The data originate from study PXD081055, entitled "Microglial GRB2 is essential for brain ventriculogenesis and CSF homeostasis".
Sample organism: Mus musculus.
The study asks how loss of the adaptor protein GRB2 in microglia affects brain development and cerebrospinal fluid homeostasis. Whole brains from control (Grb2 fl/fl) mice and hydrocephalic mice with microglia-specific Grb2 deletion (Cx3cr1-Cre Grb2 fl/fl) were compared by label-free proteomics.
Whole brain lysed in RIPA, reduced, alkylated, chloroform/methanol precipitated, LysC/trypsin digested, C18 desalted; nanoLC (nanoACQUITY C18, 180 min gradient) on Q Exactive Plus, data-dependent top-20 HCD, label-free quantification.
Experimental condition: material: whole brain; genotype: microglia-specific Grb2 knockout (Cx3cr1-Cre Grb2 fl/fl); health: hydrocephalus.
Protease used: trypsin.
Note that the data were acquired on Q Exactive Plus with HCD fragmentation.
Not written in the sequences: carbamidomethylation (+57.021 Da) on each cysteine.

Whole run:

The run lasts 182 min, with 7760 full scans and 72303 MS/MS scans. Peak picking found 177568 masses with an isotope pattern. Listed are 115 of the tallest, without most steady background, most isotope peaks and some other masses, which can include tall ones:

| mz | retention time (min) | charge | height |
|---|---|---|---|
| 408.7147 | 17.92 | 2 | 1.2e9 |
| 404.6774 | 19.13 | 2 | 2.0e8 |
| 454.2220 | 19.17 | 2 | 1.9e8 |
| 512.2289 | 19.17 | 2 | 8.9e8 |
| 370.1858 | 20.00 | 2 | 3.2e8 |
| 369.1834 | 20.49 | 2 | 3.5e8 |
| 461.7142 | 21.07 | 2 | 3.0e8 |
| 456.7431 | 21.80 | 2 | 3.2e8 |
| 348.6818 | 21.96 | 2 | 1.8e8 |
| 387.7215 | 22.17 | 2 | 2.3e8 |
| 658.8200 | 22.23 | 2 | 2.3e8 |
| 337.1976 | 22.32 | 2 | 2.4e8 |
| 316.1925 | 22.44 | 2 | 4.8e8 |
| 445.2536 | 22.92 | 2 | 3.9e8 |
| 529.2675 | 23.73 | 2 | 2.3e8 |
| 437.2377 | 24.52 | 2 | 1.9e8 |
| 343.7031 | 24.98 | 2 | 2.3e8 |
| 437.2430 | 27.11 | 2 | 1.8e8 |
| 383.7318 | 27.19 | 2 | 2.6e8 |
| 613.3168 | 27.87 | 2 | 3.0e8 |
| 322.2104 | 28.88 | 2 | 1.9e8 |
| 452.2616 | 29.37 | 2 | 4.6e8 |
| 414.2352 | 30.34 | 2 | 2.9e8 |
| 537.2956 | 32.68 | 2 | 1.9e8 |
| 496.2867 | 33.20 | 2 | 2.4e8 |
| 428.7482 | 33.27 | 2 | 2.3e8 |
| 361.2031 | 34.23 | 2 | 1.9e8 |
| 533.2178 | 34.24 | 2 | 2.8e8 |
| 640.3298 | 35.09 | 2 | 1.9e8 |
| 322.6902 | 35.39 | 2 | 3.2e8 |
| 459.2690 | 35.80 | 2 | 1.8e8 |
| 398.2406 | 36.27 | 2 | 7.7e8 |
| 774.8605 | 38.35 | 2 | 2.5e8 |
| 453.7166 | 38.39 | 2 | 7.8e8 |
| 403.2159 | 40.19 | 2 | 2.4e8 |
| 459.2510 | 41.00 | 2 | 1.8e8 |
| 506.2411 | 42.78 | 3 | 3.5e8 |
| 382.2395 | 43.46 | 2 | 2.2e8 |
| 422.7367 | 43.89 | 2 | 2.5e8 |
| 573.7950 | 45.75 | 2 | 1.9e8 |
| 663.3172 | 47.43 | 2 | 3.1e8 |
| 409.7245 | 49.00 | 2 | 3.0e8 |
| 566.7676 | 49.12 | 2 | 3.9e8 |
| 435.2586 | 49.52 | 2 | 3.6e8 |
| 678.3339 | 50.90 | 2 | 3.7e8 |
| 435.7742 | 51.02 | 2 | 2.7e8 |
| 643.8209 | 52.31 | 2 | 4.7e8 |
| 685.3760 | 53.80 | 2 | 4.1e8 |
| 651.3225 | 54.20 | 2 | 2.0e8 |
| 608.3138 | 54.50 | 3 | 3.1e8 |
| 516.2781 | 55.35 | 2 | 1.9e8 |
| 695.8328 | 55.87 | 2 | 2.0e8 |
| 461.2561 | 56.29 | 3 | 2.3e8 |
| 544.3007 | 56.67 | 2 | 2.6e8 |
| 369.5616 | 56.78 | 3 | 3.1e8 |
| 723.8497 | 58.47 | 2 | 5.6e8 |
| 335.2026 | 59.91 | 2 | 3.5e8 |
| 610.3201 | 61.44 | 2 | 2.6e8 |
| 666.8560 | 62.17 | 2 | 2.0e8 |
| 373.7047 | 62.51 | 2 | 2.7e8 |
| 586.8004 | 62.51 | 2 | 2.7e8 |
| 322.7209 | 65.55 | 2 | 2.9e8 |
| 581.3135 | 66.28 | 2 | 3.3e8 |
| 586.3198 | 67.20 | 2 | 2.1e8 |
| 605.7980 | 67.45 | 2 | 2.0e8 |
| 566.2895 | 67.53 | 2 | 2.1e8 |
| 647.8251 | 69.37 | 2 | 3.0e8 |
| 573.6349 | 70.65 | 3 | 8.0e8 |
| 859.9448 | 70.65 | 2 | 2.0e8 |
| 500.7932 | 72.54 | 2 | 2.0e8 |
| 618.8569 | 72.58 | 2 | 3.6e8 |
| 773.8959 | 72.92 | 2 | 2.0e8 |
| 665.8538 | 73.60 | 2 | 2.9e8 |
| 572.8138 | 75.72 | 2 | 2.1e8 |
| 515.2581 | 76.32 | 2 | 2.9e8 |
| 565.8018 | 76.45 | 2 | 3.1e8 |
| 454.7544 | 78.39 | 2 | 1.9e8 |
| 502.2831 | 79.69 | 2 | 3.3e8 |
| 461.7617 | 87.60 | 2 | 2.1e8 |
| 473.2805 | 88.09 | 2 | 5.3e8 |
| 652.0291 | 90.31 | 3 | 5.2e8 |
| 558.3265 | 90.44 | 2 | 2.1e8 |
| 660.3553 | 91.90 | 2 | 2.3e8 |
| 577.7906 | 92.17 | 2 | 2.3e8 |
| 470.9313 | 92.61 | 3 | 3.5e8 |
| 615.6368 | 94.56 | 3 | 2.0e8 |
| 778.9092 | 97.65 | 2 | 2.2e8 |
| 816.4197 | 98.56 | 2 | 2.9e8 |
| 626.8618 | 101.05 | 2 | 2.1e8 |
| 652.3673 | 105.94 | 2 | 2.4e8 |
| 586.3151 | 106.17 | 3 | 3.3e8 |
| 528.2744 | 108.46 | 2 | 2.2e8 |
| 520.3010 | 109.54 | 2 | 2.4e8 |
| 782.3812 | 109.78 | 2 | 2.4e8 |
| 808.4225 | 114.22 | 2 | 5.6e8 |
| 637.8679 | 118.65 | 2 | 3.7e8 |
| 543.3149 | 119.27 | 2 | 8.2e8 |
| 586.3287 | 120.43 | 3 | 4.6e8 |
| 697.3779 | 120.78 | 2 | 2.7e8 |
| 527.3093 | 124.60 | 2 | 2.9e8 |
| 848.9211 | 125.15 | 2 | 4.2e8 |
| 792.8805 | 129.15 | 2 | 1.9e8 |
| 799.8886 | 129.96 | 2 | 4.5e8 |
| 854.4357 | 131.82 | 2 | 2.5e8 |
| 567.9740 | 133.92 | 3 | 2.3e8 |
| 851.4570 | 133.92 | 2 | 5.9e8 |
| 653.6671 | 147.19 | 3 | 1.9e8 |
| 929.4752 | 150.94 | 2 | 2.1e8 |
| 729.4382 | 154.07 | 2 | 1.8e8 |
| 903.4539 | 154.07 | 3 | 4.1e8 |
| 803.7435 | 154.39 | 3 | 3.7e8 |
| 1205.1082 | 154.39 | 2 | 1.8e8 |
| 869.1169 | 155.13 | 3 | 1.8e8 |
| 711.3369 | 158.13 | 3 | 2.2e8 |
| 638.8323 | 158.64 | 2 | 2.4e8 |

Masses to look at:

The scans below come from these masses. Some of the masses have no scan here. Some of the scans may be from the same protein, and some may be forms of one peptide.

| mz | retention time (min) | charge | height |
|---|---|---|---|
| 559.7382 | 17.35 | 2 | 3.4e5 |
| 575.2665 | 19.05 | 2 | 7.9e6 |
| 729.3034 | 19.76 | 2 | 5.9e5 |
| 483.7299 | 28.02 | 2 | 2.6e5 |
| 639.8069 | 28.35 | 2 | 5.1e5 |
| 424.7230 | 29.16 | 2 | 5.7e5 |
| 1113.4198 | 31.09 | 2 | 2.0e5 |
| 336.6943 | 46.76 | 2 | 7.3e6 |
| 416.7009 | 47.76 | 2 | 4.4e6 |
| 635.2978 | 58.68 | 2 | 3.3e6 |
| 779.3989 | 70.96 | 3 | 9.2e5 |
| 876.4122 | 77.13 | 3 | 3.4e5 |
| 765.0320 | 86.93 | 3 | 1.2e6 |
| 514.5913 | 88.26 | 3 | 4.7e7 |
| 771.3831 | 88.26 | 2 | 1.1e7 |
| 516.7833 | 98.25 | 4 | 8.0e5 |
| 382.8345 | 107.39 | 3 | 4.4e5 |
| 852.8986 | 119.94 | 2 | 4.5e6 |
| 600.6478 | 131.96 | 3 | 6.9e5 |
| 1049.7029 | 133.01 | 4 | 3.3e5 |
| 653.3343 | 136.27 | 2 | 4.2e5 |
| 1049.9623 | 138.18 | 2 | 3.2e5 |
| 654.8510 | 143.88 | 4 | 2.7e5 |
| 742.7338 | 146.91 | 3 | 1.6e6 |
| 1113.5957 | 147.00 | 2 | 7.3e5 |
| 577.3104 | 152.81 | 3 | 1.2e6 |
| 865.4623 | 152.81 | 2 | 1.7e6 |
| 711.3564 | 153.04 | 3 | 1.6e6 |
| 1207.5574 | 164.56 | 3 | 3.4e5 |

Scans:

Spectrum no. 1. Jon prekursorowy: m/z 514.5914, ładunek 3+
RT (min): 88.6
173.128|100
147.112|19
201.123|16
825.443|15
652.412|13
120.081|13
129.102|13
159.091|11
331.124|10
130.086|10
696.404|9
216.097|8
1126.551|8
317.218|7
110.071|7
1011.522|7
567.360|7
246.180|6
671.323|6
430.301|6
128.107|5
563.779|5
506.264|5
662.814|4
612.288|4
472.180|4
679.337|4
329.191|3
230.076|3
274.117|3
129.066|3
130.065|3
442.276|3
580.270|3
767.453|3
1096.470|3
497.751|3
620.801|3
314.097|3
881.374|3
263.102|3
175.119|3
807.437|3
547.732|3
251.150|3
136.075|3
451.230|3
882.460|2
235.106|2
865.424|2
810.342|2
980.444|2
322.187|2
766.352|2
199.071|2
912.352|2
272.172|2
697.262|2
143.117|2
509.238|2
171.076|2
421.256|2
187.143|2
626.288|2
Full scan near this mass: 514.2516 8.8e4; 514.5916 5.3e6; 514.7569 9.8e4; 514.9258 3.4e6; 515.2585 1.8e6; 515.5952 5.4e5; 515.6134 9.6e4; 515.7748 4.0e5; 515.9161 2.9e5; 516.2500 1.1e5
Proposed peptide: SLTNDWEEHLAVK
Match confidence: 99%
Competing matches: none in contention
Source protein: Heat shock protein HSP 90-alpha (Hsp90aa1, P07901)
Peak identities:
* 173.128 = a2
* 147.112 = y1
* 201.123 = b2
* 825.443 = y7
* 129.102 = y1-18
* 159.091 = Imm-W
* 331.124 = internal TND
* 130.086 = y1-17
* 696.404 = y6
* 216.097 = internal TN
* 1126.551 = y9
* 317.218 = y3
* 110.071 = Imm-H
* 1011.522 = y8
* 567.360 = y5
* 246.180 = y2
* 671.323 = y11(2+)
* 430.301 = y4
* 563.779 = y9(2+)
* 506.264 = y8(2+)
* 662.814 = y11-17(2+)
* 612.288 = y10-17(2+)
* 230.076 = internal ND
* 497.751 = y8-17(2+)
* 620.801 = y10(2+)
* 807.437 = y7-18
* 547.732 = b9-18(2+)
* 251.150 = internal HL
* 451.230 = internal EHLA
* 322.187 = internal HLA
* 509.238 = internal EEHL
* 421.256 = internal HLAV

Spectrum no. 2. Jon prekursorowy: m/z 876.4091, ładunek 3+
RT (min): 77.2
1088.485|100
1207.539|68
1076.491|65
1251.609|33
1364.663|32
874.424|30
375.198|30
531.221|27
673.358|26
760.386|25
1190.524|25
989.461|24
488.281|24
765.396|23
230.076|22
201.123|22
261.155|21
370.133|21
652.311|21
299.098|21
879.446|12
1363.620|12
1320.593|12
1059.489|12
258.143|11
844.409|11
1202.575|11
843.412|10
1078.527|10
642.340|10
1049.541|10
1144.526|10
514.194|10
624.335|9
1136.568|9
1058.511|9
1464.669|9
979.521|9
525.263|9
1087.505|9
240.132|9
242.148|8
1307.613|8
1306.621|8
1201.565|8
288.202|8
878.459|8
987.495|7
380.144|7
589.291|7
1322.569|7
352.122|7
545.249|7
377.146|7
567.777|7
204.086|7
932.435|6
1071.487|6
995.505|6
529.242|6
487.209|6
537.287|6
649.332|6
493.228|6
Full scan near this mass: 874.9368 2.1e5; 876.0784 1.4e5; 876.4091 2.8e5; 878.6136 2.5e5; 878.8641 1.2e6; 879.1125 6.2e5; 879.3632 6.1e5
Proposed peptide: EKN(+0.98)GLVSSCSVTGVMSDNSGQLNNK with an M+1 precursor
Match confidence: 90%
Competing matches: none in contention
Source protein: Microtubule-associated protein (Map4, E9PZ43)
Peak identities:
* 1207.539 = y11
* 1076.491 = y10
* 874.424 = y8
* 375.198 = y3
* 673.358 = y6
* 760.386 = y7
* 1190.524 = y11-17
* 989.461 = y9
* 488.281 = y4
* 230.076 = internal DN
* 201.123 = internal VT
* 261.155 = y2
* 1363.620 = y13
* 1320.593 = b13
* 258.143 = b2
* 642.340 = b6
* 1144.526 = b11-18
* 624.335 = b6-18
* 1464.669 = y14
* 525.263 = b5-18
* 240.132 = b2-18
* 242.148 = internal QL
* 1307.613 = y12+i
* 1306.621 = y12

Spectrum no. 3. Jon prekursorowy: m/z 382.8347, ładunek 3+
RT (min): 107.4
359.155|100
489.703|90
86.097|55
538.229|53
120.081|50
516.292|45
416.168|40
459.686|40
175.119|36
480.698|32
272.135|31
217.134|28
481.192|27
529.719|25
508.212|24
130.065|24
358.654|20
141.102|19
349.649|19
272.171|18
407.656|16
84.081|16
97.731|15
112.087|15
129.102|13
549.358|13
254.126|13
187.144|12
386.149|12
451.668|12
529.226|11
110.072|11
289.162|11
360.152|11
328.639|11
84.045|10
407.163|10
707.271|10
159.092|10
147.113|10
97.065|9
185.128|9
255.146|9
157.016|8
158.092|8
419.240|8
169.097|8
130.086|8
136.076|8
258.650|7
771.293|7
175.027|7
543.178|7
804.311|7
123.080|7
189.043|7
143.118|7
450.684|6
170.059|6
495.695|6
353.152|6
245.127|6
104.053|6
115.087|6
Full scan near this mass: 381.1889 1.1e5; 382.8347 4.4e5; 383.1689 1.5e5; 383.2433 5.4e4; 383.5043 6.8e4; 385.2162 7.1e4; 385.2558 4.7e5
Proposed peptide: APFDLFENR + a calcium ion in place of two protons (+37.947 Da) (site open)
Match confidence: 90%
Competing matches: none in contention
Source protein: Heat shock protein HSP 90-alpha (Hsp90aa1, P07901)
Peak identities:
* 359.155 = y8(3+)
* 489.703 = y7(2+)
* 86.097 = Imm-L/I
* 538.229 = y8(2+)
* 120.081 = Imm-F
* 416.168 = y6(2+)
* 175.119 = y1
* 480.698 = y7-18(2+)
* 272.135 = y2-17
* 217.134 = internal PF-28
* 481.192 = y7-17(2+)
* 529.719 = y8-17(2+)
* 358.654 = y5(2+)
* 141.102 = a2
* 349.649 = y5-18(2+)
* 407.656 = y6-17(2+)
* 112.087 = Imm-R-17
* 529.226 = y8-18(2+)
* 289.162 = y2
* 360.152 = internal PFD
* 407.163 = y6-18(2+)
* 158.092 = y1-17
* 169.097 = b2
* 543.178 = internal DLFE(+37.95)
* 245.127 = internal PF

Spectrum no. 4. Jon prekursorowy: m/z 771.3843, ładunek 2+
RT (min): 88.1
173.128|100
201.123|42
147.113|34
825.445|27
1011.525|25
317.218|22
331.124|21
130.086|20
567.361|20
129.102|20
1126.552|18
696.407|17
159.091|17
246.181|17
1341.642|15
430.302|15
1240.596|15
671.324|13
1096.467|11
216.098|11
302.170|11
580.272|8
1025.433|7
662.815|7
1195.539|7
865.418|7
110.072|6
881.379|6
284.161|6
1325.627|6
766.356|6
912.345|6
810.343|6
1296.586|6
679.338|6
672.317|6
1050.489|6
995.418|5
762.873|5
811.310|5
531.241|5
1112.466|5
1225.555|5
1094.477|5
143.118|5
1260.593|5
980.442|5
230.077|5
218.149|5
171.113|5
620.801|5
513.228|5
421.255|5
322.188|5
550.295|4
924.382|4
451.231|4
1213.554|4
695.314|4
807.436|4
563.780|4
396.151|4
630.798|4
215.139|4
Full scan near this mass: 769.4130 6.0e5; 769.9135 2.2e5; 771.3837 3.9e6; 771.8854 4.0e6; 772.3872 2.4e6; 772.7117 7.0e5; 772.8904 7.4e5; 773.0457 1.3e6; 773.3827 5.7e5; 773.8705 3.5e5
Same neutral mass as scan 1, at another charge and at about the same time. Recurring here: scan 1's y5, y6, y7, y8, y9, y9(2+), y10(2+) and y11(2+).
Proposed peptide: SLTNDWEEHLAVK
Match confidence: 99%
Competing matches: none in contention
Source protein: Heat shock protein HSP 90-alpha (Hsp90aa1, P07901)
Peak identities:
* 173.128 = a2
* 201.123 = b2
* 147.113 = y1
* 825.445 = y7
* 1011.525 = y8
* 317.218 = y3
* 331.124 = internal TND
* 130.086 = y1-17
* 567.361 = y5
* 129.102 = y1-18
* 1126.552 = y9
* 696.407 = y6
* 159.091 = Imm-W
* 246.181 = y2
* 1341.642 = y11
* 430.302 = y4
* 1240.596 = y10
* 671.324 = y11(2+)
* 216.098 = internal TN
* 302.170 = b3
* 662.815 = y11-17(2+)
* 110.072 = Imm-H
* 284.161 = b3-18
* 1296.586 = b11
* 762.873 = precursor-17(2+)
* 531.241 = b5
* 1112.466 = b9
* 1225.555 = b10
* 143.118 = internal AV-28
* 230.077 = internal ND
* 171.113 = internal AV
* 620.801 = y10(2+)
* 513.228 = b5-18
* 421.255 = internal HLAV
* 322.188 = internal HLA
* 451.231 = internal EHLA
* 807.436 = y7-18
* 563.780 = y9(2+)
* 396.151 = internal EEH
* 215.139 = internal LT

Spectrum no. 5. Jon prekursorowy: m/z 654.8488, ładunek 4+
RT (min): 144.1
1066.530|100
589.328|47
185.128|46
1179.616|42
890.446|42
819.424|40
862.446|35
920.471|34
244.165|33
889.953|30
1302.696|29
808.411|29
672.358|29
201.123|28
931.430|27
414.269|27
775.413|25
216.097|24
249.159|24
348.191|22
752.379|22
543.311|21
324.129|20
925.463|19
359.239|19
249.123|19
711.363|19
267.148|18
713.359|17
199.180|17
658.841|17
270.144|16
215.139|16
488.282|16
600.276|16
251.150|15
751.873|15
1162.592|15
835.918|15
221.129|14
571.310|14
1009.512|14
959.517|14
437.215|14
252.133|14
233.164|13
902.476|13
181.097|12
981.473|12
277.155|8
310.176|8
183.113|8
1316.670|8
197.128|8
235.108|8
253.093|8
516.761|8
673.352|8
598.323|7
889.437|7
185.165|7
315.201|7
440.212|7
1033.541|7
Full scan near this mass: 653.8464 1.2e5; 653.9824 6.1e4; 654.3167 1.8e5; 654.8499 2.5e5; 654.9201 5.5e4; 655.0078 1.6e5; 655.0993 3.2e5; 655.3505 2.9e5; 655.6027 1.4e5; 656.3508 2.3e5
Proposed peptide: LSAGELASLSASQVPTALTFEEPVAK
Match confidence: 90%
Competing matches: none in contention
Source protein: Microtubule-associated protein (Map4, E9PZ43)
Peak identities:
* 819.424 = y7
* 920.471 = y8
* 244.165 = a3
* 1302.696 = y12
* 672.358 = y6
* 201.123 = b2
* 414.269 = y4
* 216.097 = internal SAG
* 543.311 = y5
* 711.363 = b8-18
* 270.144 = internal PTA
* 571.310 = b6
* 252.133 = internal PTA-18
* 902.476 = y8-18
* 183.113 = b2-18
* 440.212 = b5-18
* 1033.541 = y9
Likely also present: LAYIADHLGFSWTELAR, charge 3, m/z 655.01; its peaks: b2 185.128, b3 348.191, y3 359.239, y4 488.282, y5 589.328, y6 775.413, y7 862.446, y8 1009.512, y9 1066.530, y10 1179.616, y11 1316.670

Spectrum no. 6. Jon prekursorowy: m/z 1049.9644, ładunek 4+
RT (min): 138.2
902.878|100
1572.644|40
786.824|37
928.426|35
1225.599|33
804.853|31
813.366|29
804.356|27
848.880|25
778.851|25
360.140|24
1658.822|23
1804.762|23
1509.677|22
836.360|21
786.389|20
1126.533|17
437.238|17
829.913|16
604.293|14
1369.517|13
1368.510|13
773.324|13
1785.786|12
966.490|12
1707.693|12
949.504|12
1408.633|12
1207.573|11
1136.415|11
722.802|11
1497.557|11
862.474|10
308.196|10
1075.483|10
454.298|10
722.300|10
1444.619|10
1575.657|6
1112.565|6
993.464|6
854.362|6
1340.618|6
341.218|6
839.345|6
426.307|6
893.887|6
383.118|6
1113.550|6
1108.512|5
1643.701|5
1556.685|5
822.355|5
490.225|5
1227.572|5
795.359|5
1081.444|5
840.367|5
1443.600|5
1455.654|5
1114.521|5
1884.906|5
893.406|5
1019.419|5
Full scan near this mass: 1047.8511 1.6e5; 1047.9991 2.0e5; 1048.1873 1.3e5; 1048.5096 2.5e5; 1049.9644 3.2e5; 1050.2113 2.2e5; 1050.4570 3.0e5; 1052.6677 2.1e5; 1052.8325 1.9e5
Proposed peptide: LGLGIDEDDPTVDDTSAAVTEEM(+15.99)PPLEGDDDTSRMEEVD with an M+2 precursor
Match confidence: 90%
Competing matches: none in contention
Source protein: Heat shock protein HSP 90-alpha (Hsp90aa1, P07901)
Peak identities:
* 902.878 = y16(2+)
* 928.426 = b9
* 1225.599 = b12
* 360.140 = internal TEE
* 1804.762 = y16
* 1126.533 = b11
* 437.238 = internal PPLE
* 1369.517 = y12+i
* 1368.510 = y12
* 1785.786 = b18
* 1707.693 = y15
* 1207.573 = b12-18
* 1497.557 = y13
* 308.196 = internal PPL
* 454.298 = b5
* 854.362 = y15(2+)
* 1340.618 = b13
* 341.218 = b4
* 426.307 = a5
* 893.887 = y16-18(2+)
* 1108.512 = b11-18
* 1643.701 = b16
* 1556.685 = b15
* 1081.444 = y9
* 1455.654 = b14
* 1884.906 = b19

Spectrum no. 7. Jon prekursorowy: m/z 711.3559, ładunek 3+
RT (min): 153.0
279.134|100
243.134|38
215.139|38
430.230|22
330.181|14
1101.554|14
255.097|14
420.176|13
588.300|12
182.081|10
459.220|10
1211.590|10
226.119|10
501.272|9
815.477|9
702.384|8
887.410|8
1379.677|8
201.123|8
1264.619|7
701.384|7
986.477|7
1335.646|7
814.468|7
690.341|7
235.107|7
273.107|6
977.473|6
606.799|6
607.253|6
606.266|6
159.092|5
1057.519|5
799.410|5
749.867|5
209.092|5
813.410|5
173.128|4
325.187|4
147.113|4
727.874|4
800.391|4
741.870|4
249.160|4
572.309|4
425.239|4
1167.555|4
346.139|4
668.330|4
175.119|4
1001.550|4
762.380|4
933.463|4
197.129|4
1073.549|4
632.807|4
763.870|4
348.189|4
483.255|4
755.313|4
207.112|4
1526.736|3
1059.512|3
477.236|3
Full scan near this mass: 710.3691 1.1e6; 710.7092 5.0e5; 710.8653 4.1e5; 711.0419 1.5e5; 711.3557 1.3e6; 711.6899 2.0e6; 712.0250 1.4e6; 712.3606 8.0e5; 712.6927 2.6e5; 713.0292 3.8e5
Proposed peptide: not identified

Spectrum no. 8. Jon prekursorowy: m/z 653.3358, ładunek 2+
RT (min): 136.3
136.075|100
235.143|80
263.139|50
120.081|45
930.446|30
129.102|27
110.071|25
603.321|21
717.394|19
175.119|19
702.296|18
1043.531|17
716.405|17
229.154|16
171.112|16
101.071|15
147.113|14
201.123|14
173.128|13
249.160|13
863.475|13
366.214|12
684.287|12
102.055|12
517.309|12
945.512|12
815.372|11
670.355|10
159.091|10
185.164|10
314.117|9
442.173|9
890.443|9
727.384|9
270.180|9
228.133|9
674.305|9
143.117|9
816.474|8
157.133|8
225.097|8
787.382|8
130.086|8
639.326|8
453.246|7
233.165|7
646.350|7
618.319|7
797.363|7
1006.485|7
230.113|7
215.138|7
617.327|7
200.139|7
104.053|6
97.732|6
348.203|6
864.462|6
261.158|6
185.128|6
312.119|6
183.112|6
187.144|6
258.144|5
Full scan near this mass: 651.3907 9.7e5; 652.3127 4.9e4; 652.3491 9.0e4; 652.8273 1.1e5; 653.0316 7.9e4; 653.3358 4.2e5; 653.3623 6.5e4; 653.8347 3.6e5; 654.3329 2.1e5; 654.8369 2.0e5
Proposed peptide: VYIGSFWSHPL
Match confidence: 99%
Competing matches: none in contention
Source protein: EH domain-containing protein 3 (Ehd3, Q9QXY6) (or a close relative)
Peak identities:
* 136.075 = Imm-Y
* 235.143 = a2
* 263.139 = b2
* 120.081 = Imm-F
* 930.446 = y8
* 110.071 = Imm-H
* 1043.531 = y9
* 229.154 = y2
* 171.112 = internal IG
* 366.214 = y3
* 159.091 = Imm-W
* 143.117 = internal IG-28
* 225.097 = internal SH
* 639.326 = y5
* 453.246 = y4
* 348.203 = y3-18
* 258.144 = internal IGS

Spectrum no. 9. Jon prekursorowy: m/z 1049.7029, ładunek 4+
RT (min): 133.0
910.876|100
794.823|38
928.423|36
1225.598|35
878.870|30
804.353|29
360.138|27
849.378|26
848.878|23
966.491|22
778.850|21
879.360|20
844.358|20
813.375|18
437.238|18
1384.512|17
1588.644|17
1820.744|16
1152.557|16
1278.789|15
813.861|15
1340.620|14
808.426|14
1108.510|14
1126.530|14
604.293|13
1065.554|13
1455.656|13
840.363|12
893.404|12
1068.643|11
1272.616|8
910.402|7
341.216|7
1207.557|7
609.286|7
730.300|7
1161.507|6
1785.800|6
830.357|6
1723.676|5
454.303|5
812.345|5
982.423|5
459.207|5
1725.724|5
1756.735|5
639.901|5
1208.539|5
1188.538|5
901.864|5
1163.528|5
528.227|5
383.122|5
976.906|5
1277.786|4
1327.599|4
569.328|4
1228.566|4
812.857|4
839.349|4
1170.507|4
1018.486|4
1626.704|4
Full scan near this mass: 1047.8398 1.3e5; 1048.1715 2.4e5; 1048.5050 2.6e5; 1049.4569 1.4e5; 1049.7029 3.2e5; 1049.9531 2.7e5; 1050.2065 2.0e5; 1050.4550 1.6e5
Proposed peptide: LGLGIDEDDPTVDDTSAAVTEEMPPLEGDDDTSRM(+15.99)EEVD with an M+1 precursor
Match confidence: 90%
Competing matches: none in contention
Source protein: Heat shock protein HSP 90-alpha (Hsp90aa1, P07901)
Peak identities:
* 910.876 = y16(2+)
* 928.423 = b9
* 1225.598 = b12
* 360.138 = internal TEE
* 437.238 = internal PPLE
* 1384.512 = y12
* 1820.744 = y16
* 1340.620 = b13
* 1108.510 = b11-18
* 1126.530 = b11
* 1455.656 = b14
* 910.402 = b9-18
* 341.216 = b4
* 609.286 = internal PPLEGD
* 1785.800 = b18
* 1723.676 = y15
* 454.303 = b5
* 982.423 = y8
* 459.207 = internal VTEE
* 901.864 = y16-18(2+)
* 528.227 = internal PTVDD
* 569.328 = b6

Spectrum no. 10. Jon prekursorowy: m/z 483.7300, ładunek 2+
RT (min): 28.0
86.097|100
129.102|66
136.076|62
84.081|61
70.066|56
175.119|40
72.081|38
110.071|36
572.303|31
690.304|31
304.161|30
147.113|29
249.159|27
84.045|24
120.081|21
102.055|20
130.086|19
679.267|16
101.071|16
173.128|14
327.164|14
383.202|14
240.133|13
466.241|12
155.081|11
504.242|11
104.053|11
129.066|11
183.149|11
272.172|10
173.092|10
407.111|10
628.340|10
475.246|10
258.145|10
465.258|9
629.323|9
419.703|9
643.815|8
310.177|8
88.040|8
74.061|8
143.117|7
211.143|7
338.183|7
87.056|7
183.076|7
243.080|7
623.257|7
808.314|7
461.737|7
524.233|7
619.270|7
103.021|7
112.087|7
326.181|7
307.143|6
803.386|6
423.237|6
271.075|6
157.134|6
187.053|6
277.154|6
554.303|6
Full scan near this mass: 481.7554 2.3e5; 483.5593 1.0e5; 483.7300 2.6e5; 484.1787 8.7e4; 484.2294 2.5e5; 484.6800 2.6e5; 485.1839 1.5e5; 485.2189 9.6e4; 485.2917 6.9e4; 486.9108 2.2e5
Proposed peptide: YLADAEER
Match confidence: 99%
Competing matches: none in contention
Source protein: OTU domain-containing protein 7B (Otud7b, B2RUR8)
Peak identities:
* 86.097 = Imm-L/I
* 136.076 = Imm-Y
* 175.119 = y1
* 690.304 = y6
* 304.161 = y2
* 249.159 = a2
* 84.045 = Imm-E-18
* 102.055 = Imm-E
* 504.242 = y4
* 88.040 = Imm-D
* 619.270 = y5
* 112.087 = Imm-R-17
* 803.386 = y7
* 277.154 = b2

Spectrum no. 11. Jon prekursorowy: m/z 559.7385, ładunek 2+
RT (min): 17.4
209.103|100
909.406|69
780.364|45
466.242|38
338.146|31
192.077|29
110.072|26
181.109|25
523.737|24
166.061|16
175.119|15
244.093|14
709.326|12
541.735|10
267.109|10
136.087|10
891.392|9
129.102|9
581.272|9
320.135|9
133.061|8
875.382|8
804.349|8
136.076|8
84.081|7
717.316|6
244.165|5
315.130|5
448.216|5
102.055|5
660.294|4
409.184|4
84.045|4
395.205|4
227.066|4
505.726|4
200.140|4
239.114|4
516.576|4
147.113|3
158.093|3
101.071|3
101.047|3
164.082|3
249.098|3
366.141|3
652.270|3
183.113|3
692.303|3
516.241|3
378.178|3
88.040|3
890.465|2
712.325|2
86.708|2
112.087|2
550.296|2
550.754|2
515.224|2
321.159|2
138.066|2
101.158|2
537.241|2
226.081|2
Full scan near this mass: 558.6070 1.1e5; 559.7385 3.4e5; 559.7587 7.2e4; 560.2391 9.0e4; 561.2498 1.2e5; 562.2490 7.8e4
Proposed peptide: DQASGPDASDR
Match confidence: 90%
Competing matches: none in contention
Source protein: Protein phosphatase 1 regulatory subunit 3F (Ppp1r3f, Q9JIG4)
Peak identities:
* 175.119 = y1
* 244.093 = b2
* 875.382 = y9
* 804.349 = y8
* 717.316 = y7
* 315.130 = b3
* 448.216 = y4
* 660.294 = y6
* 84.045 = Imm-Q-17
* 227.066 = b2-17
* 158.093 = y1-17
* 101.071 = Imm-Q
* 88.040 = a1
* 112.087 = Imm-R-17
* 226.081 = b2-18

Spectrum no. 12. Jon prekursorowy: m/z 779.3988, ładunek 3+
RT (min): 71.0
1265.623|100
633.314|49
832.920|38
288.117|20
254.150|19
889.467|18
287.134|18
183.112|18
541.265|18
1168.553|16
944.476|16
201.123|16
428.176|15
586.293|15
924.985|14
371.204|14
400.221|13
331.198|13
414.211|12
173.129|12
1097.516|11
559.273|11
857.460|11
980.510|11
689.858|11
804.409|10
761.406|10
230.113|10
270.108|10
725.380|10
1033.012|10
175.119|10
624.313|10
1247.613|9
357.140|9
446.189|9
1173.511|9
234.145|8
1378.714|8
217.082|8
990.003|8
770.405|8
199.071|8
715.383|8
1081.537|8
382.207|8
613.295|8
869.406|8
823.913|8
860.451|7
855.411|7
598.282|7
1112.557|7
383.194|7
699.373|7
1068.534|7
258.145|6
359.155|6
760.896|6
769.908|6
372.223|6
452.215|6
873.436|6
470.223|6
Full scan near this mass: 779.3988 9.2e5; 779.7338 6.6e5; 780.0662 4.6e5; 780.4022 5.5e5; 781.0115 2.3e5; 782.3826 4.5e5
Proposed peptide: LSASEALGSAALPSHSSAISQHSK
Match confidence: 99%
Competing matches: none in contention
Source protein: Alpha-ketoglutarate dehydrogenase component 4 (Kgd4, Q9CQX8)
Peak identities:
* 1265.623 = y12
* 633.314 = y12(2+)
* 832.920 = y17(2+)
* 288.117 = internal ASE
* 254.150 = b3-18
* 889.467 = y18(2+)
* 287.134 = internal GSAA
* 183.112 = b2-18
* 541.265 = y10(2+)
* 1168.553 = y11
* 944.476 = y9
* 201.123 = b2
* 586.293 = y5
* 924.985 = y19(2+)
* 371.204 = y3
* 400.221 = internal AISQ
* 173.129 = a2
* 559.273 = b6
* 857.460 = y8
* 980.510 = y20-18(2+)
* 689.858 = y13(2+)
* 804.409 = y16(2+)
* 230.113 = internal SAA
* 270.108 = internal ASE-18
* 725.380 = y14(2+)
* 1033.012 = y21(2+)
* 624.313 = y12-18(2+)
* 1247.613 = y12-18
* 234.145 = y2
* 1378.714 = y13
* 217.082 = internal SE
* 770.405 = y7
* 199.071 = internal SE-18
* 1081.537 = y10
* 823.913 = y17-18(2+)
* 699.373 = y6
* 1068.534 = y22(2+)
* 258.145 = internal LGS
* 359.155 = internal ASEA
* 760.896 = y15(2+)
* 470.223 = b5-18

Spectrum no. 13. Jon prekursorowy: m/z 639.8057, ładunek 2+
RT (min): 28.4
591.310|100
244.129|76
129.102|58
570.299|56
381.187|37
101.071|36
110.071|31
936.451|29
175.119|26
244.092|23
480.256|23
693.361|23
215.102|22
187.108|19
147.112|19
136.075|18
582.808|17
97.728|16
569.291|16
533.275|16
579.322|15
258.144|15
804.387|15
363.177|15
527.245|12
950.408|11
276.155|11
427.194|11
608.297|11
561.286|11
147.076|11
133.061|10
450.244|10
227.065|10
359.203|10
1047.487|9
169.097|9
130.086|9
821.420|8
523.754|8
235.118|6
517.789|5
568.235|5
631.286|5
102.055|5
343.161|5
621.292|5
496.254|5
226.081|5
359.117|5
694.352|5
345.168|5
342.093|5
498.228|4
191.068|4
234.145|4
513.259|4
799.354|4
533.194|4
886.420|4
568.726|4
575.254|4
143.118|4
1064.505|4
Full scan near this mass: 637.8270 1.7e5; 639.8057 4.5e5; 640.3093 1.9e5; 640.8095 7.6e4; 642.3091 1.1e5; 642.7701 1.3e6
Proposed peptide: VDQDQNVVHPQ
Match confidence: 99%
Competing matches: none in contention
Source protein: Solute carrier family 12 member 5 (Slc12a5, Q91V14)
Peak identities:
* 244.129 = y2
* 381.187 = y3
* 101.071 = Imm-Q
* 110.071 = Imm-H
* 936.451 = y8
* 480.256 = y4
* 693.361 = y6
* 215.102 = b2
* 187.108 = a2
* 579.322 = y5
* 804.387 = y7-17
* 363.177 = y3-18
* 147.076 = y1
* 450.244 = internal NVVH
* 1047.487 = y9-17
* 821.420 = y7
* 523.754 = y9-18(2+)
* 568.235 = b5-18
* 631.286 = precursor-17(2+)
* 343.161 = b3
* 359.117 = internal DQD
* 799.354 = b7
* 1064.505 = y9

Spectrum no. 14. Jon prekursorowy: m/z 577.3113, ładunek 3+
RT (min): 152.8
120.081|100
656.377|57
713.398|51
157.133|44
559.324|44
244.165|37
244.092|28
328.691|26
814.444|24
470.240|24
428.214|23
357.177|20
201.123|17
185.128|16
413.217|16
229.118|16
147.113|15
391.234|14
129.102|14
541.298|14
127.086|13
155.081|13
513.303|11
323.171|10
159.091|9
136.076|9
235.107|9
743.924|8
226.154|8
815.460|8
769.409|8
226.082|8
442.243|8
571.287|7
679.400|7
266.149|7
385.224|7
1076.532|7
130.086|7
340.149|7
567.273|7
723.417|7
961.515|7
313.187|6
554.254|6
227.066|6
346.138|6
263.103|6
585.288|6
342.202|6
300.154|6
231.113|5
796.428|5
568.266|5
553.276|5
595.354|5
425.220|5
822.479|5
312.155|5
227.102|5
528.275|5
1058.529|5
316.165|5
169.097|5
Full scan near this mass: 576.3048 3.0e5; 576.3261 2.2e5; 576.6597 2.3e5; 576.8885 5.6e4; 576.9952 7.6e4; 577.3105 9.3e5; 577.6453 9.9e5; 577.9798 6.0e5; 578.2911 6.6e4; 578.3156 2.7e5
Proposed peptide: ALQDILDFTGPPAFPK
Match confidence: 99%
Competing matches: none in contention
Source protein: MAP7 domain-containing protein 2 (Map7d2, A2AG50)
Peak identities:
* 120.081 = Imm-F
* 656.377 = y6
* 713.398 = y7
* 157.133 = a2
* 559.324 = y5
* 244.165 = y2
* 244.092 = internal QD
* 328.691 = y6(2+)
* 814.444 = y8
* 428.214 = b4
* 357.177 = internal LQD
* 201.123 = internal DI-28
* 185.128 = b2
* 413.217 = internal PPAF
* 229.118 = internal DI
* 147.113 = y1
* 391.234 = y3
* 129.102 = y1-18
* 541.298 = b5
* 127.086 = internal GP-28
* 155.081 = internal GP
* 513.303 = a5
* 323.171 = internal GPPA
* 235.107 = internal DF-28
* 226.154 = y2-18
* 769.409 = b7
* 266.149 = internal PPA
* 1076.532 = y10
* 130.086 = y1-17
* 961.515 = y9
* 313.187 = b3
* 263.103 = internal DF
* 342.202 = internal DIL
* 796.428 = y8-18
* 1058.529 = y10-18
* 316.165 = internal PAF
* 169.097 = internal PA

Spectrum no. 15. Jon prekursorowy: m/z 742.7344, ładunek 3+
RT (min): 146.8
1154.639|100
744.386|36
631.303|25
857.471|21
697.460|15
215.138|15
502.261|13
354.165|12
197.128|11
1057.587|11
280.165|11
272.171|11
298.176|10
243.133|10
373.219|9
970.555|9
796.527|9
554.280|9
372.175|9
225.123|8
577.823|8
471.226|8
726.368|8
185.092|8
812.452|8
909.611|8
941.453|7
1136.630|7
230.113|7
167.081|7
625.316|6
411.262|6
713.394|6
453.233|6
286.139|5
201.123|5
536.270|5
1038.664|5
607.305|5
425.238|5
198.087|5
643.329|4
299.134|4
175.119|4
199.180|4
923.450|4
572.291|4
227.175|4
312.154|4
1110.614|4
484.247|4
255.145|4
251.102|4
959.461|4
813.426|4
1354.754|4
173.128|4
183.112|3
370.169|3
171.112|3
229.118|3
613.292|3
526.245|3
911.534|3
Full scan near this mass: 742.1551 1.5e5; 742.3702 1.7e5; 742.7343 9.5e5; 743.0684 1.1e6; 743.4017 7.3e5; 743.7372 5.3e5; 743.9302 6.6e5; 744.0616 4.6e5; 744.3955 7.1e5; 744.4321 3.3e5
Proposed peptide: EIEVTATQSIPSLLLEETPR
Match confidence: 99%
Competing matches: none in contention
Source protein: Microtubule-associated protein (Map4, E9PZ43)
Peak identities:
* 1154.639 = y10
* 631.303 = y5
* 857.471 = y7
* 215.138 = a2
* 502.261 = y4
* 354.165 = b3-18
* 1057.587 = y9
* 280.165 = internal SIP-18
* 272.171 = y2
* 298.176 = internal SIP
* 243.133 = b2
* 373.219 = y3
* 970.555 = y8
* 554.280 = b5-18
* 372.175 = b3
* 225.123 = b2-18
* 577.823 = y10(2+)
* 726.368 = b7-18
* 185.092 = internal PS
* 941.453 = b9-18
* 1136.630 = y10-18
* 230.113 = internal TQ
* 167.081 = internal PS-18
* 625.316 = b6-18
* 411.262 = internal IPSL
* 453.233 = b4-18
* 201.123 = internal VT
* 643.329 = b6
* 175.119 = y1
* 199.180 = internal LL-28
* 572.291 = b5
* 227.175 = internal LL
* 484.247 = y4-18
* 255.145 = y2-17
* 959.461 = b9
* 1354.754 = y12
* 173.128 = internal VT-28
* 183.112 = internal VT-18
* 229.118 = internal EV
* 613.292 = y5-18

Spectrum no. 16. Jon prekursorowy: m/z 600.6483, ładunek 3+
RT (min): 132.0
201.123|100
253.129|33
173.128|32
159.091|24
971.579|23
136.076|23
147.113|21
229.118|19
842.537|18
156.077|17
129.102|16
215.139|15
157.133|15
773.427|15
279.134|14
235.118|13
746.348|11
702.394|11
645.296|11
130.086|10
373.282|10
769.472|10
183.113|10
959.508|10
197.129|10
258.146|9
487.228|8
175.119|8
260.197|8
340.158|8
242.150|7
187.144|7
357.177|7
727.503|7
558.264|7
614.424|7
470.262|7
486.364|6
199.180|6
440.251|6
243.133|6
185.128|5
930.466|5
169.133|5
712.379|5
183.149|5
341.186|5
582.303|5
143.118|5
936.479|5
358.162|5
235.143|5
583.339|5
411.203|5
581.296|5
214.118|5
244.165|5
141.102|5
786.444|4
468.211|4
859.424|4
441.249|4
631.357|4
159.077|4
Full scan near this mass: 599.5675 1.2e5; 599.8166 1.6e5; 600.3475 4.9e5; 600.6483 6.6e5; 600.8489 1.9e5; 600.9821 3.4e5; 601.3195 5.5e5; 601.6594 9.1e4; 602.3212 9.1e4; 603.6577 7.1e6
Proposed peptide: unknown

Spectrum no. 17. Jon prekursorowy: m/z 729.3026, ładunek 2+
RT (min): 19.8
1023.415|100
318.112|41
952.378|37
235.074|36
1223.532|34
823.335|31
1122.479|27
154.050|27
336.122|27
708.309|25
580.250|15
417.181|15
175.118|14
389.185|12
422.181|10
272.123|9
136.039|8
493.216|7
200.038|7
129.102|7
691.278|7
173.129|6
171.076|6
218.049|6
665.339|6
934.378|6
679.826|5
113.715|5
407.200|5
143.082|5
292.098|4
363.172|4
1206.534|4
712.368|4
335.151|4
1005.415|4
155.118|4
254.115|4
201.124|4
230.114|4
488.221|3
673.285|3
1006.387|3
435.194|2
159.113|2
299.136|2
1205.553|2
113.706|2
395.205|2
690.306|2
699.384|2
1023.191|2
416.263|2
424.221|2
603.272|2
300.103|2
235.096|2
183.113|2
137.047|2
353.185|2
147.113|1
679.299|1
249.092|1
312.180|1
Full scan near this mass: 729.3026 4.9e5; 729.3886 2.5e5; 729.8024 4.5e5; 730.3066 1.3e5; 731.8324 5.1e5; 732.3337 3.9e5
Proposed peptide: SM(+15.99)TVAEDQSASCR
Match confidence: 99%
Competing matches: none in contention
Source protein: Microtubule-associated protein (Map4, E9PZ43)
Peak identities:
* 1023.415 = y9
* 318.112 = b3-18
* 952.378 = y8
* 235.074 = b2
* 1223.532 = y11
* 823.335 = y7
* 1122.479 = y10
* 336.122 = b3
* 708.309 = y6
* 580.250 = y5
* 417.181 = b4-18
* 175.118 = y1
* 422.181 = y3
* 272.123 = b3-64
* 493.216 = y4
* 691.278 = y6-17
* 173.129 = internal TV-28
* 171.076 = b2-64
* 335.151 = y2
* 201.124 = internal TV
* 488.221 = b5-18
* 1006.387 = y9-17
* 435.194 = b4
* 183.113 = internal TV-18
* 249.092 = internal M(+15.99)T

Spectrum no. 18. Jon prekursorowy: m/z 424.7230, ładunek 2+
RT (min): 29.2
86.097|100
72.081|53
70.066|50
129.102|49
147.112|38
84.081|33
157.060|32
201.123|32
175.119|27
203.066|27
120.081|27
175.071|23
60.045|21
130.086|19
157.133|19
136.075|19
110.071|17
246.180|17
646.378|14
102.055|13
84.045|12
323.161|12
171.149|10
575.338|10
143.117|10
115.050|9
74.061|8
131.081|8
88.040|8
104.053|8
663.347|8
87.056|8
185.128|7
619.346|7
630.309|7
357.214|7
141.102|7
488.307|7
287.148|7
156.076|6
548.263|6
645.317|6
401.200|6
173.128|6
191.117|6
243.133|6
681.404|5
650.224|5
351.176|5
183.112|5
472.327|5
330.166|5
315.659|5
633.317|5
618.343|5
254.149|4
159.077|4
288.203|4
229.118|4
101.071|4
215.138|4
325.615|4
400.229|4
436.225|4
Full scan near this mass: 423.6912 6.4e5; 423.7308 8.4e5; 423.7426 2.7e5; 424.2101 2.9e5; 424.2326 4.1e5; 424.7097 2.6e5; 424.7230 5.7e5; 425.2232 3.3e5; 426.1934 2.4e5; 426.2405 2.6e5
Proposed peptide: SDASLEVK
Match confidence: 99%
Competing matches: none in contention
Source protein: MAP7 domain-containing protein 2 (Map7d2, A2AG50)
Peak identities:
* 86.097 = Imm-L/I
* 72.081 = Imm-V
* 129.102 = y1-18
* 147.112 = y1
* 84.081 = Imm-K-17
* 203.066 = b2
* 175.071 = a2
* 60.045 = a1
* 130.086 = y1-17
* 246.180 = y2
* 646.378 = y6
* 102.055 = Imm-E
* 84.045 = Imm-E-18
* 575.338 = y5
* 88.040 = Imm-D
* 357.214 = y3-18
* 488.307 = y4
* 401.200 = internal ASLE
* 330.166 = internal SLE

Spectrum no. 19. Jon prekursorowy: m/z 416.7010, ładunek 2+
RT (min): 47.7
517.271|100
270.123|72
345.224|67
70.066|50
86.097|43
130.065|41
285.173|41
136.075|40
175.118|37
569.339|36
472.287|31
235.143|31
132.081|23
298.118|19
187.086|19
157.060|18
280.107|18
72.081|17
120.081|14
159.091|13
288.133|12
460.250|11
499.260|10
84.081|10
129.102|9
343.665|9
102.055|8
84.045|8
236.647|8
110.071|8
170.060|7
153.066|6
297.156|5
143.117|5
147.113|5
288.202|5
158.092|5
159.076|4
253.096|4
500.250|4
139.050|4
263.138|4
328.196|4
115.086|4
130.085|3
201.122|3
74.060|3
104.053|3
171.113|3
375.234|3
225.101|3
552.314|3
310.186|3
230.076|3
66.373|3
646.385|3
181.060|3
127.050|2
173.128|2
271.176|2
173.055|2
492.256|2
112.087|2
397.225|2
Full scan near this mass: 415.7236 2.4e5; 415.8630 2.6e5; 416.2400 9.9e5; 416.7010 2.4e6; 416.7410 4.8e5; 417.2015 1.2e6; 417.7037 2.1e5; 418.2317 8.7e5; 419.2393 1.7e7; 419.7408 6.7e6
Proposed peptide: EWGDGIR
Match confidence: 99%
Competing matches: none in contention
Source protein: Solute carrier family 12 member 5 (Slc12a5, Q91V14) (or a close relative)
Peak identities:
* 517.271 = y5
* 345.224 = y3
* 86.097 = Imm-L/I
* 175.118 = y1
* 298.118 = b2-18
* 159.091 = Imm-W
* 288.133 = a2
* 460.250 = y4
* 499.260 = y5-18
* 343.665 = y6-17(2+)
* 102.055 = a1
* 84.045 = Imm-E-18
* 288.202 = y2
* 158.092 = y1-17
* 500.250 = y5-17
* 328.196 = y3-17
* 230.076 = internal GDG
* 271.176 = y2-17
* 112.087 = Imm-R-17

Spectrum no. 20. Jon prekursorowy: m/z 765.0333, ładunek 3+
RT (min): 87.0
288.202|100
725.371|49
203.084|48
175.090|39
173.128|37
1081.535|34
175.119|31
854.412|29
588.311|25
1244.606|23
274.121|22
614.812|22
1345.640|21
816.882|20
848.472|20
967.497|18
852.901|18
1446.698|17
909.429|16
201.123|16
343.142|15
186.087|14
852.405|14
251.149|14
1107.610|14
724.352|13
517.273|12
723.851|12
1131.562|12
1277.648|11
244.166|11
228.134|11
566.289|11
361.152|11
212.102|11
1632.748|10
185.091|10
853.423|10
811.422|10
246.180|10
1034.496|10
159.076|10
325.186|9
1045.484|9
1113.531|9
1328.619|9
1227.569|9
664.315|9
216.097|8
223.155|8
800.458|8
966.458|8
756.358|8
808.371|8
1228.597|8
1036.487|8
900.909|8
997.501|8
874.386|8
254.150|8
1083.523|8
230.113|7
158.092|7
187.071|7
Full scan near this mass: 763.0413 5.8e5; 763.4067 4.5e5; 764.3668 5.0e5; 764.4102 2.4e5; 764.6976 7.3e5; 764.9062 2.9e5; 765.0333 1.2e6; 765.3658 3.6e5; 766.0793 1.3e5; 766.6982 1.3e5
Proposed peptide: MAASLNAGETTYNLEHANDLR with an M+2 precursor
Match confidence: 98%
Competing matches: none in contention
Source protein: Rabenosyn-5 (Rbsn, Q80Y56)
Peak identities:
* 288.202 = y2
* 725.371 = y6
* 203.084 = b2
* 175.090 = a2
* 173.128 = internal SL-28
* 1081.535 = y9
* 175.119 = y1
* 854.412 = y7
* 588.311 = y5
* 1244.606 = y10
* 274.121 = b3
* 1345.640 = y11
* 816.882 = y14(2+)
* 967.497 = y8
* 1446.698 = y12
* 909.429 = y16(2+)
* 201.123 = internal SL
* 343.142 = b4-18
* 186.087 = internal NA
* 724.352 = y12(2+)+i
* 517.273 = y4
* 723.851 = y12(2+)
* 228.134 = internal LN
* 361.152 = b4
* 212.102 = internal AAS-18
* 1632.748 = y14
* 159.076 = internal AS
* 1328.619 = y11-17
* 1227.569 = y10-17
* 664.315 = y11-18(2+)
* 808.371 = y14-17(2+)
* 1036.487 = y19-17(2+)
* 900.909 = y16-17(2+)
* 230.113 = internal AAS
* 158.092 = y1-17
* 187.071 = internal GE

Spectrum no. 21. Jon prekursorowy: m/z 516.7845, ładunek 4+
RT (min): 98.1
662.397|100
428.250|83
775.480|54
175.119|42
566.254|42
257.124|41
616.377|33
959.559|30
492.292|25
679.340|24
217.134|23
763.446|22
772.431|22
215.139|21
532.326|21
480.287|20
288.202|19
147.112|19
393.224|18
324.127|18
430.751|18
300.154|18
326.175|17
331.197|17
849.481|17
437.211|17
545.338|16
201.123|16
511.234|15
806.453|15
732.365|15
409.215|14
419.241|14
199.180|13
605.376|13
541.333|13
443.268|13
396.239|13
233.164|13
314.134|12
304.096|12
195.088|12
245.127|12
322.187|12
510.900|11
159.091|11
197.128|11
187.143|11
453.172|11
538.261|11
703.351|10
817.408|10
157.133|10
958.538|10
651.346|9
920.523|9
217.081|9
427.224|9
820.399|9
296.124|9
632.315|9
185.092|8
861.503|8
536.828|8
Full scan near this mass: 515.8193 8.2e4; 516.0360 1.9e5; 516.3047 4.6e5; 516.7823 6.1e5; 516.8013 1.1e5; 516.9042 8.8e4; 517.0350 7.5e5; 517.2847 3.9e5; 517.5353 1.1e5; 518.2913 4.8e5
Proposed peptide: LEGHELPSELPAHLLPPSK
Match confidence: 99%
Competing matches: none in contention
Source protein: EH domain-containing protein 3 (Ehd3, Q9QXY6)
Peak identities:
* 428.250 = y4
* 566.254 = b5
* 959.559 = y9
* 679.340 = b6
* 215.139 = a2
* 532.326 = internal PAHLL
* 480.287 = y9(2+)
* 147.112 = y1
* 324.127 = internal EGH
* 300.154 = b3
* 331.197 = y3
* 437.211 = b4
* 409.215 = a4
* 419.241 = internal LPAH
* 541.333 = y5
* 396.239 = y7(2+)
* 314.134 = internal PSE
* 322.187 = internal AHL
* 453.172 = internal EGHE
* 538.261 = a5
* 651.346 = a6
* 296.124 = internal PSE-18
* 536.828 = y10(2+)

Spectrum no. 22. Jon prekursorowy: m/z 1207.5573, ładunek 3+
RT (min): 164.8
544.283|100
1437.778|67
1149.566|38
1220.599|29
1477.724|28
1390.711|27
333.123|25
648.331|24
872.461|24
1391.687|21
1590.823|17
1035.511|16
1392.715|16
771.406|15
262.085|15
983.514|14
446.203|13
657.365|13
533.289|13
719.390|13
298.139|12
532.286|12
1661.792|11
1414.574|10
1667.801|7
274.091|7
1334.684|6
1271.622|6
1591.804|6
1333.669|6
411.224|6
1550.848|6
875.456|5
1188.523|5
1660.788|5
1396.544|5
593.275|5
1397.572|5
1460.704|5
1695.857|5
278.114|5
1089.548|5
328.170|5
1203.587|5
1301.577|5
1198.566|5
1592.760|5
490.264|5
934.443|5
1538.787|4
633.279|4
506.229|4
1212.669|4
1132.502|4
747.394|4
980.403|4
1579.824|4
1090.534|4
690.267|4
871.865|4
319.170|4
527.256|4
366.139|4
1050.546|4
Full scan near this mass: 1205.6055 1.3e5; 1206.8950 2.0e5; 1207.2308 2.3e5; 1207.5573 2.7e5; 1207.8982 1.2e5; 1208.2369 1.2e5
Proposed peptide: NM(+15.99)ALFEEEMDTSPMVSSLLSGLANYTNLPQGSR with an M+2 precursor
Match confidence: 90%
Competing matches: none in contention
Source protein: Solute carrier family 12 member 5 (Slc12a5, Q91V14)
Peak identities:
* 544.283 = y5
* 1149.566 = y10
* 1220.599 = y11
* 1477.724 = y14
* 1390.711 = y13
* 333.123 = b3
* 872.461 = y8
* 1590.823 = y15
* 1035.511 = y9
* 771.406 = y7
* 262.085 = b2
* 446.203 = b4
* 657.365 = y6
* 1414.574 = b12
* 1334.684 = y12+i
* 1333.669 = y12
* 1396.544 = b12-18
* 593.275 = b5
* 1460.704 = y14-17
* 278.114 = internal NY
* 328.170 = internal PMV
* 1203.587 = y11-17
* 980.403 = b8
* 319.170 = y3
* 527.256 = y5-17

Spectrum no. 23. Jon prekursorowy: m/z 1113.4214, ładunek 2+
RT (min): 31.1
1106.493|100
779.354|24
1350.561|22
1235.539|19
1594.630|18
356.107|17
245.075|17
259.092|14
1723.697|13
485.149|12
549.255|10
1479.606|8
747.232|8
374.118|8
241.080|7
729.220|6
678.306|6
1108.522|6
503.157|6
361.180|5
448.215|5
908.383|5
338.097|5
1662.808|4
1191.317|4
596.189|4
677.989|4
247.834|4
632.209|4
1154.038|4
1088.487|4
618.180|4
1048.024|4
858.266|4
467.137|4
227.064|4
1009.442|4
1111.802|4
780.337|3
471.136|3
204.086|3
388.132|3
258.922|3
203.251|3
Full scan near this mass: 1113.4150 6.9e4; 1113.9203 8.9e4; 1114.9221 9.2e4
Proposed peptide: EDEEEDEDEPTETETSGER
Match confidence: 99%
Competing matches: none in contention
Source protein: Proline-rich AKT1 substrate 1 (Akt1s1, Q9D1F4)
Peak identities:
* 1106.493 = y10
* 779.354 = y7
* 1350.561 = y12
* 1235.539 = y11
* 1594.630 = y14
* 356.107 = b3-18
* 245.075 = b2
* 259.092 = internal EE
* 1723.697 = y15
* 485.149 = b4-18
* 549.255 = y5
* 1479.606 = y13
* 747.232 = b6
* 374.118 = b3
* 241.080 = internal EE-18
* 729.220 = b6-18
* 678.306 = y6
* 503.157 = b4
* 361.180 = y3
* 448.215 = y4
* 908.383 = y8
* 632.209 = b5
* 1088.487 = y10-18
* 858.266 = b7-18
* 227.064 = b2-18
* 1009.442 = y9
* 388.132 = internal EEE

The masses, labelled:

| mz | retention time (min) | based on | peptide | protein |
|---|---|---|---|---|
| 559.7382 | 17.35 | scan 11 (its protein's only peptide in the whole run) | DQASGPDASDR | Ppp1r3f (rests on one peptide) |
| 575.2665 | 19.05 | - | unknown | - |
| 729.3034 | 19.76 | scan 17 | SM(+15.99)TVAEDQSASCR | Map4 |
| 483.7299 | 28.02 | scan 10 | YLADAEER | Otud7b |
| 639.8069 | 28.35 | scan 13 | VDQDQNVVHPQ | Slc12a5 |
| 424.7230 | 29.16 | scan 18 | SDASLEVK | Map7d2 |
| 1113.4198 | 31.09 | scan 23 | EDEEEDEDEPTETETSGER | Akt1s1 |
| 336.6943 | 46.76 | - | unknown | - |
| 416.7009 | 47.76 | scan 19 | EWGDGIR | Slc12a5 (or a close relative) |
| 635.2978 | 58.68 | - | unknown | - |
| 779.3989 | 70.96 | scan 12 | LSASEALGSAALPSHSSAISQHSK | Kgd4 |
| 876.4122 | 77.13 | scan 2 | EKN(+0.98)GLVSSCSVTGVMSDNSGQLNNK with an M+1 precursor | Map4 |
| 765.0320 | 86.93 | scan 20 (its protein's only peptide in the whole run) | MAASLNAGETTYNLEHANDLR with an M+2 precursor | Rbsn (rests on one peptide) |
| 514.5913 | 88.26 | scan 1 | SLTNDWEEHLAVK | Hsp90aa1 |
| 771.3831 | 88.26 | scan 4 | SLTNDWEEHLAVK | Hsp90aa1 |
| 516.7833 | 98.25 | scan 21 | LEGHELPSELPAHLLPPSK | Ehd3 |
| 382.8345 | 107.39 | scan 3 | APFDLFENR + a calcium ion in place of two protons (+37.947 Da) (site open) | Hsp90aa1 |
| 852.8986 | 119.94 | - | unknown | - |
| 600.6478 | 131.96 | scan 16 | unknown | - |
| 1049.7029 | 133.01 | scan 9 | LGLGIDEDDPTVDDTSAAVTEEMPPLEGDDDTSRM(+15.99)EEVD with an M+1 precursor | Hsp90aa1 |
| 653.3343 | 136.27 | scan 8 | VYIGSFWSHPL | Ehd3 (or a close relative) |
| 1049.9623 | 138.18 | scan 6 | LGLGIDEDDPTVDDTSAAVTEEM(+15.99)PPLEGDDDTSRMEEVD with an M+2 precursor | Hsp90aa1 |
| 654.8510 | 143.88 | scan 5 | LSAGELASLSASQVPTALTFEEPVAK | Map4 |
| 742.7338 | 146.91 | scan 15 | EIEVTATQSIPSLLLEETPR | Map4 |
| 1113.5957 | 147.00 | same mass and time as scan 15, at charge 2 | EIEVTATQSIPSLLLEETPR | Map4 |
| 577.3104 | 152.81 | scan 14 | ALQDILDFTGPPAFPK | Map7d2 |
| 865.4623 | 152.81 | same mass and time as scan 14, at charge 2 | ALQDILDFTGPPAFPK | Map7d2 |
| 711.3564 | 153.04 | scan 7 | unknown | - |
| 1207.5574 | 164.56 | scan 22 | NM(+15.99)ALFEEEMDTSPMVSSLLSGLANYTNLPQGSR with an M+2 precursor | Slc12a5 |

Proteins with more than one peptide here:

- Scans 1, 3, 4, 6 and 9: 3 peptides of Heat shock protein HSP 90-alpha (Hsp90aa1, P07901). These scans cover residues 316-328, 348-356 and 695-733 of its 733 residues.
- Scans 2, 5, 15 and 17: 4 peptides of Microtubule-associated protein (Map4, E9PZ43). These scans cover residues 205-229, 352-390 and 464-483 of its 933 residues.
- Scans 8 and 21: 2 peptides of EH domain-containing protein 3 (Ehd3, Q9QXY6). These scans cover residues 252-262 and 512-530 of its 535 residues. 1 of the peptides could also come from a close relative.
- Scans 13, 19 and 22: 3 peptides of Solute carrier family 12 member 5 (Slc12a5, Q91V14). These scans cover residues 67-99, 663-669 and 703-713 of its 1138 residues. 1 of the peptides could also come from a close relative.
- Scans 14 and 18: 2 peptides of MAP7 domain-containing protein 2 (Map7d2, A2AG50). These scans cover residues 600-607 and 734-749 of its 781 residues.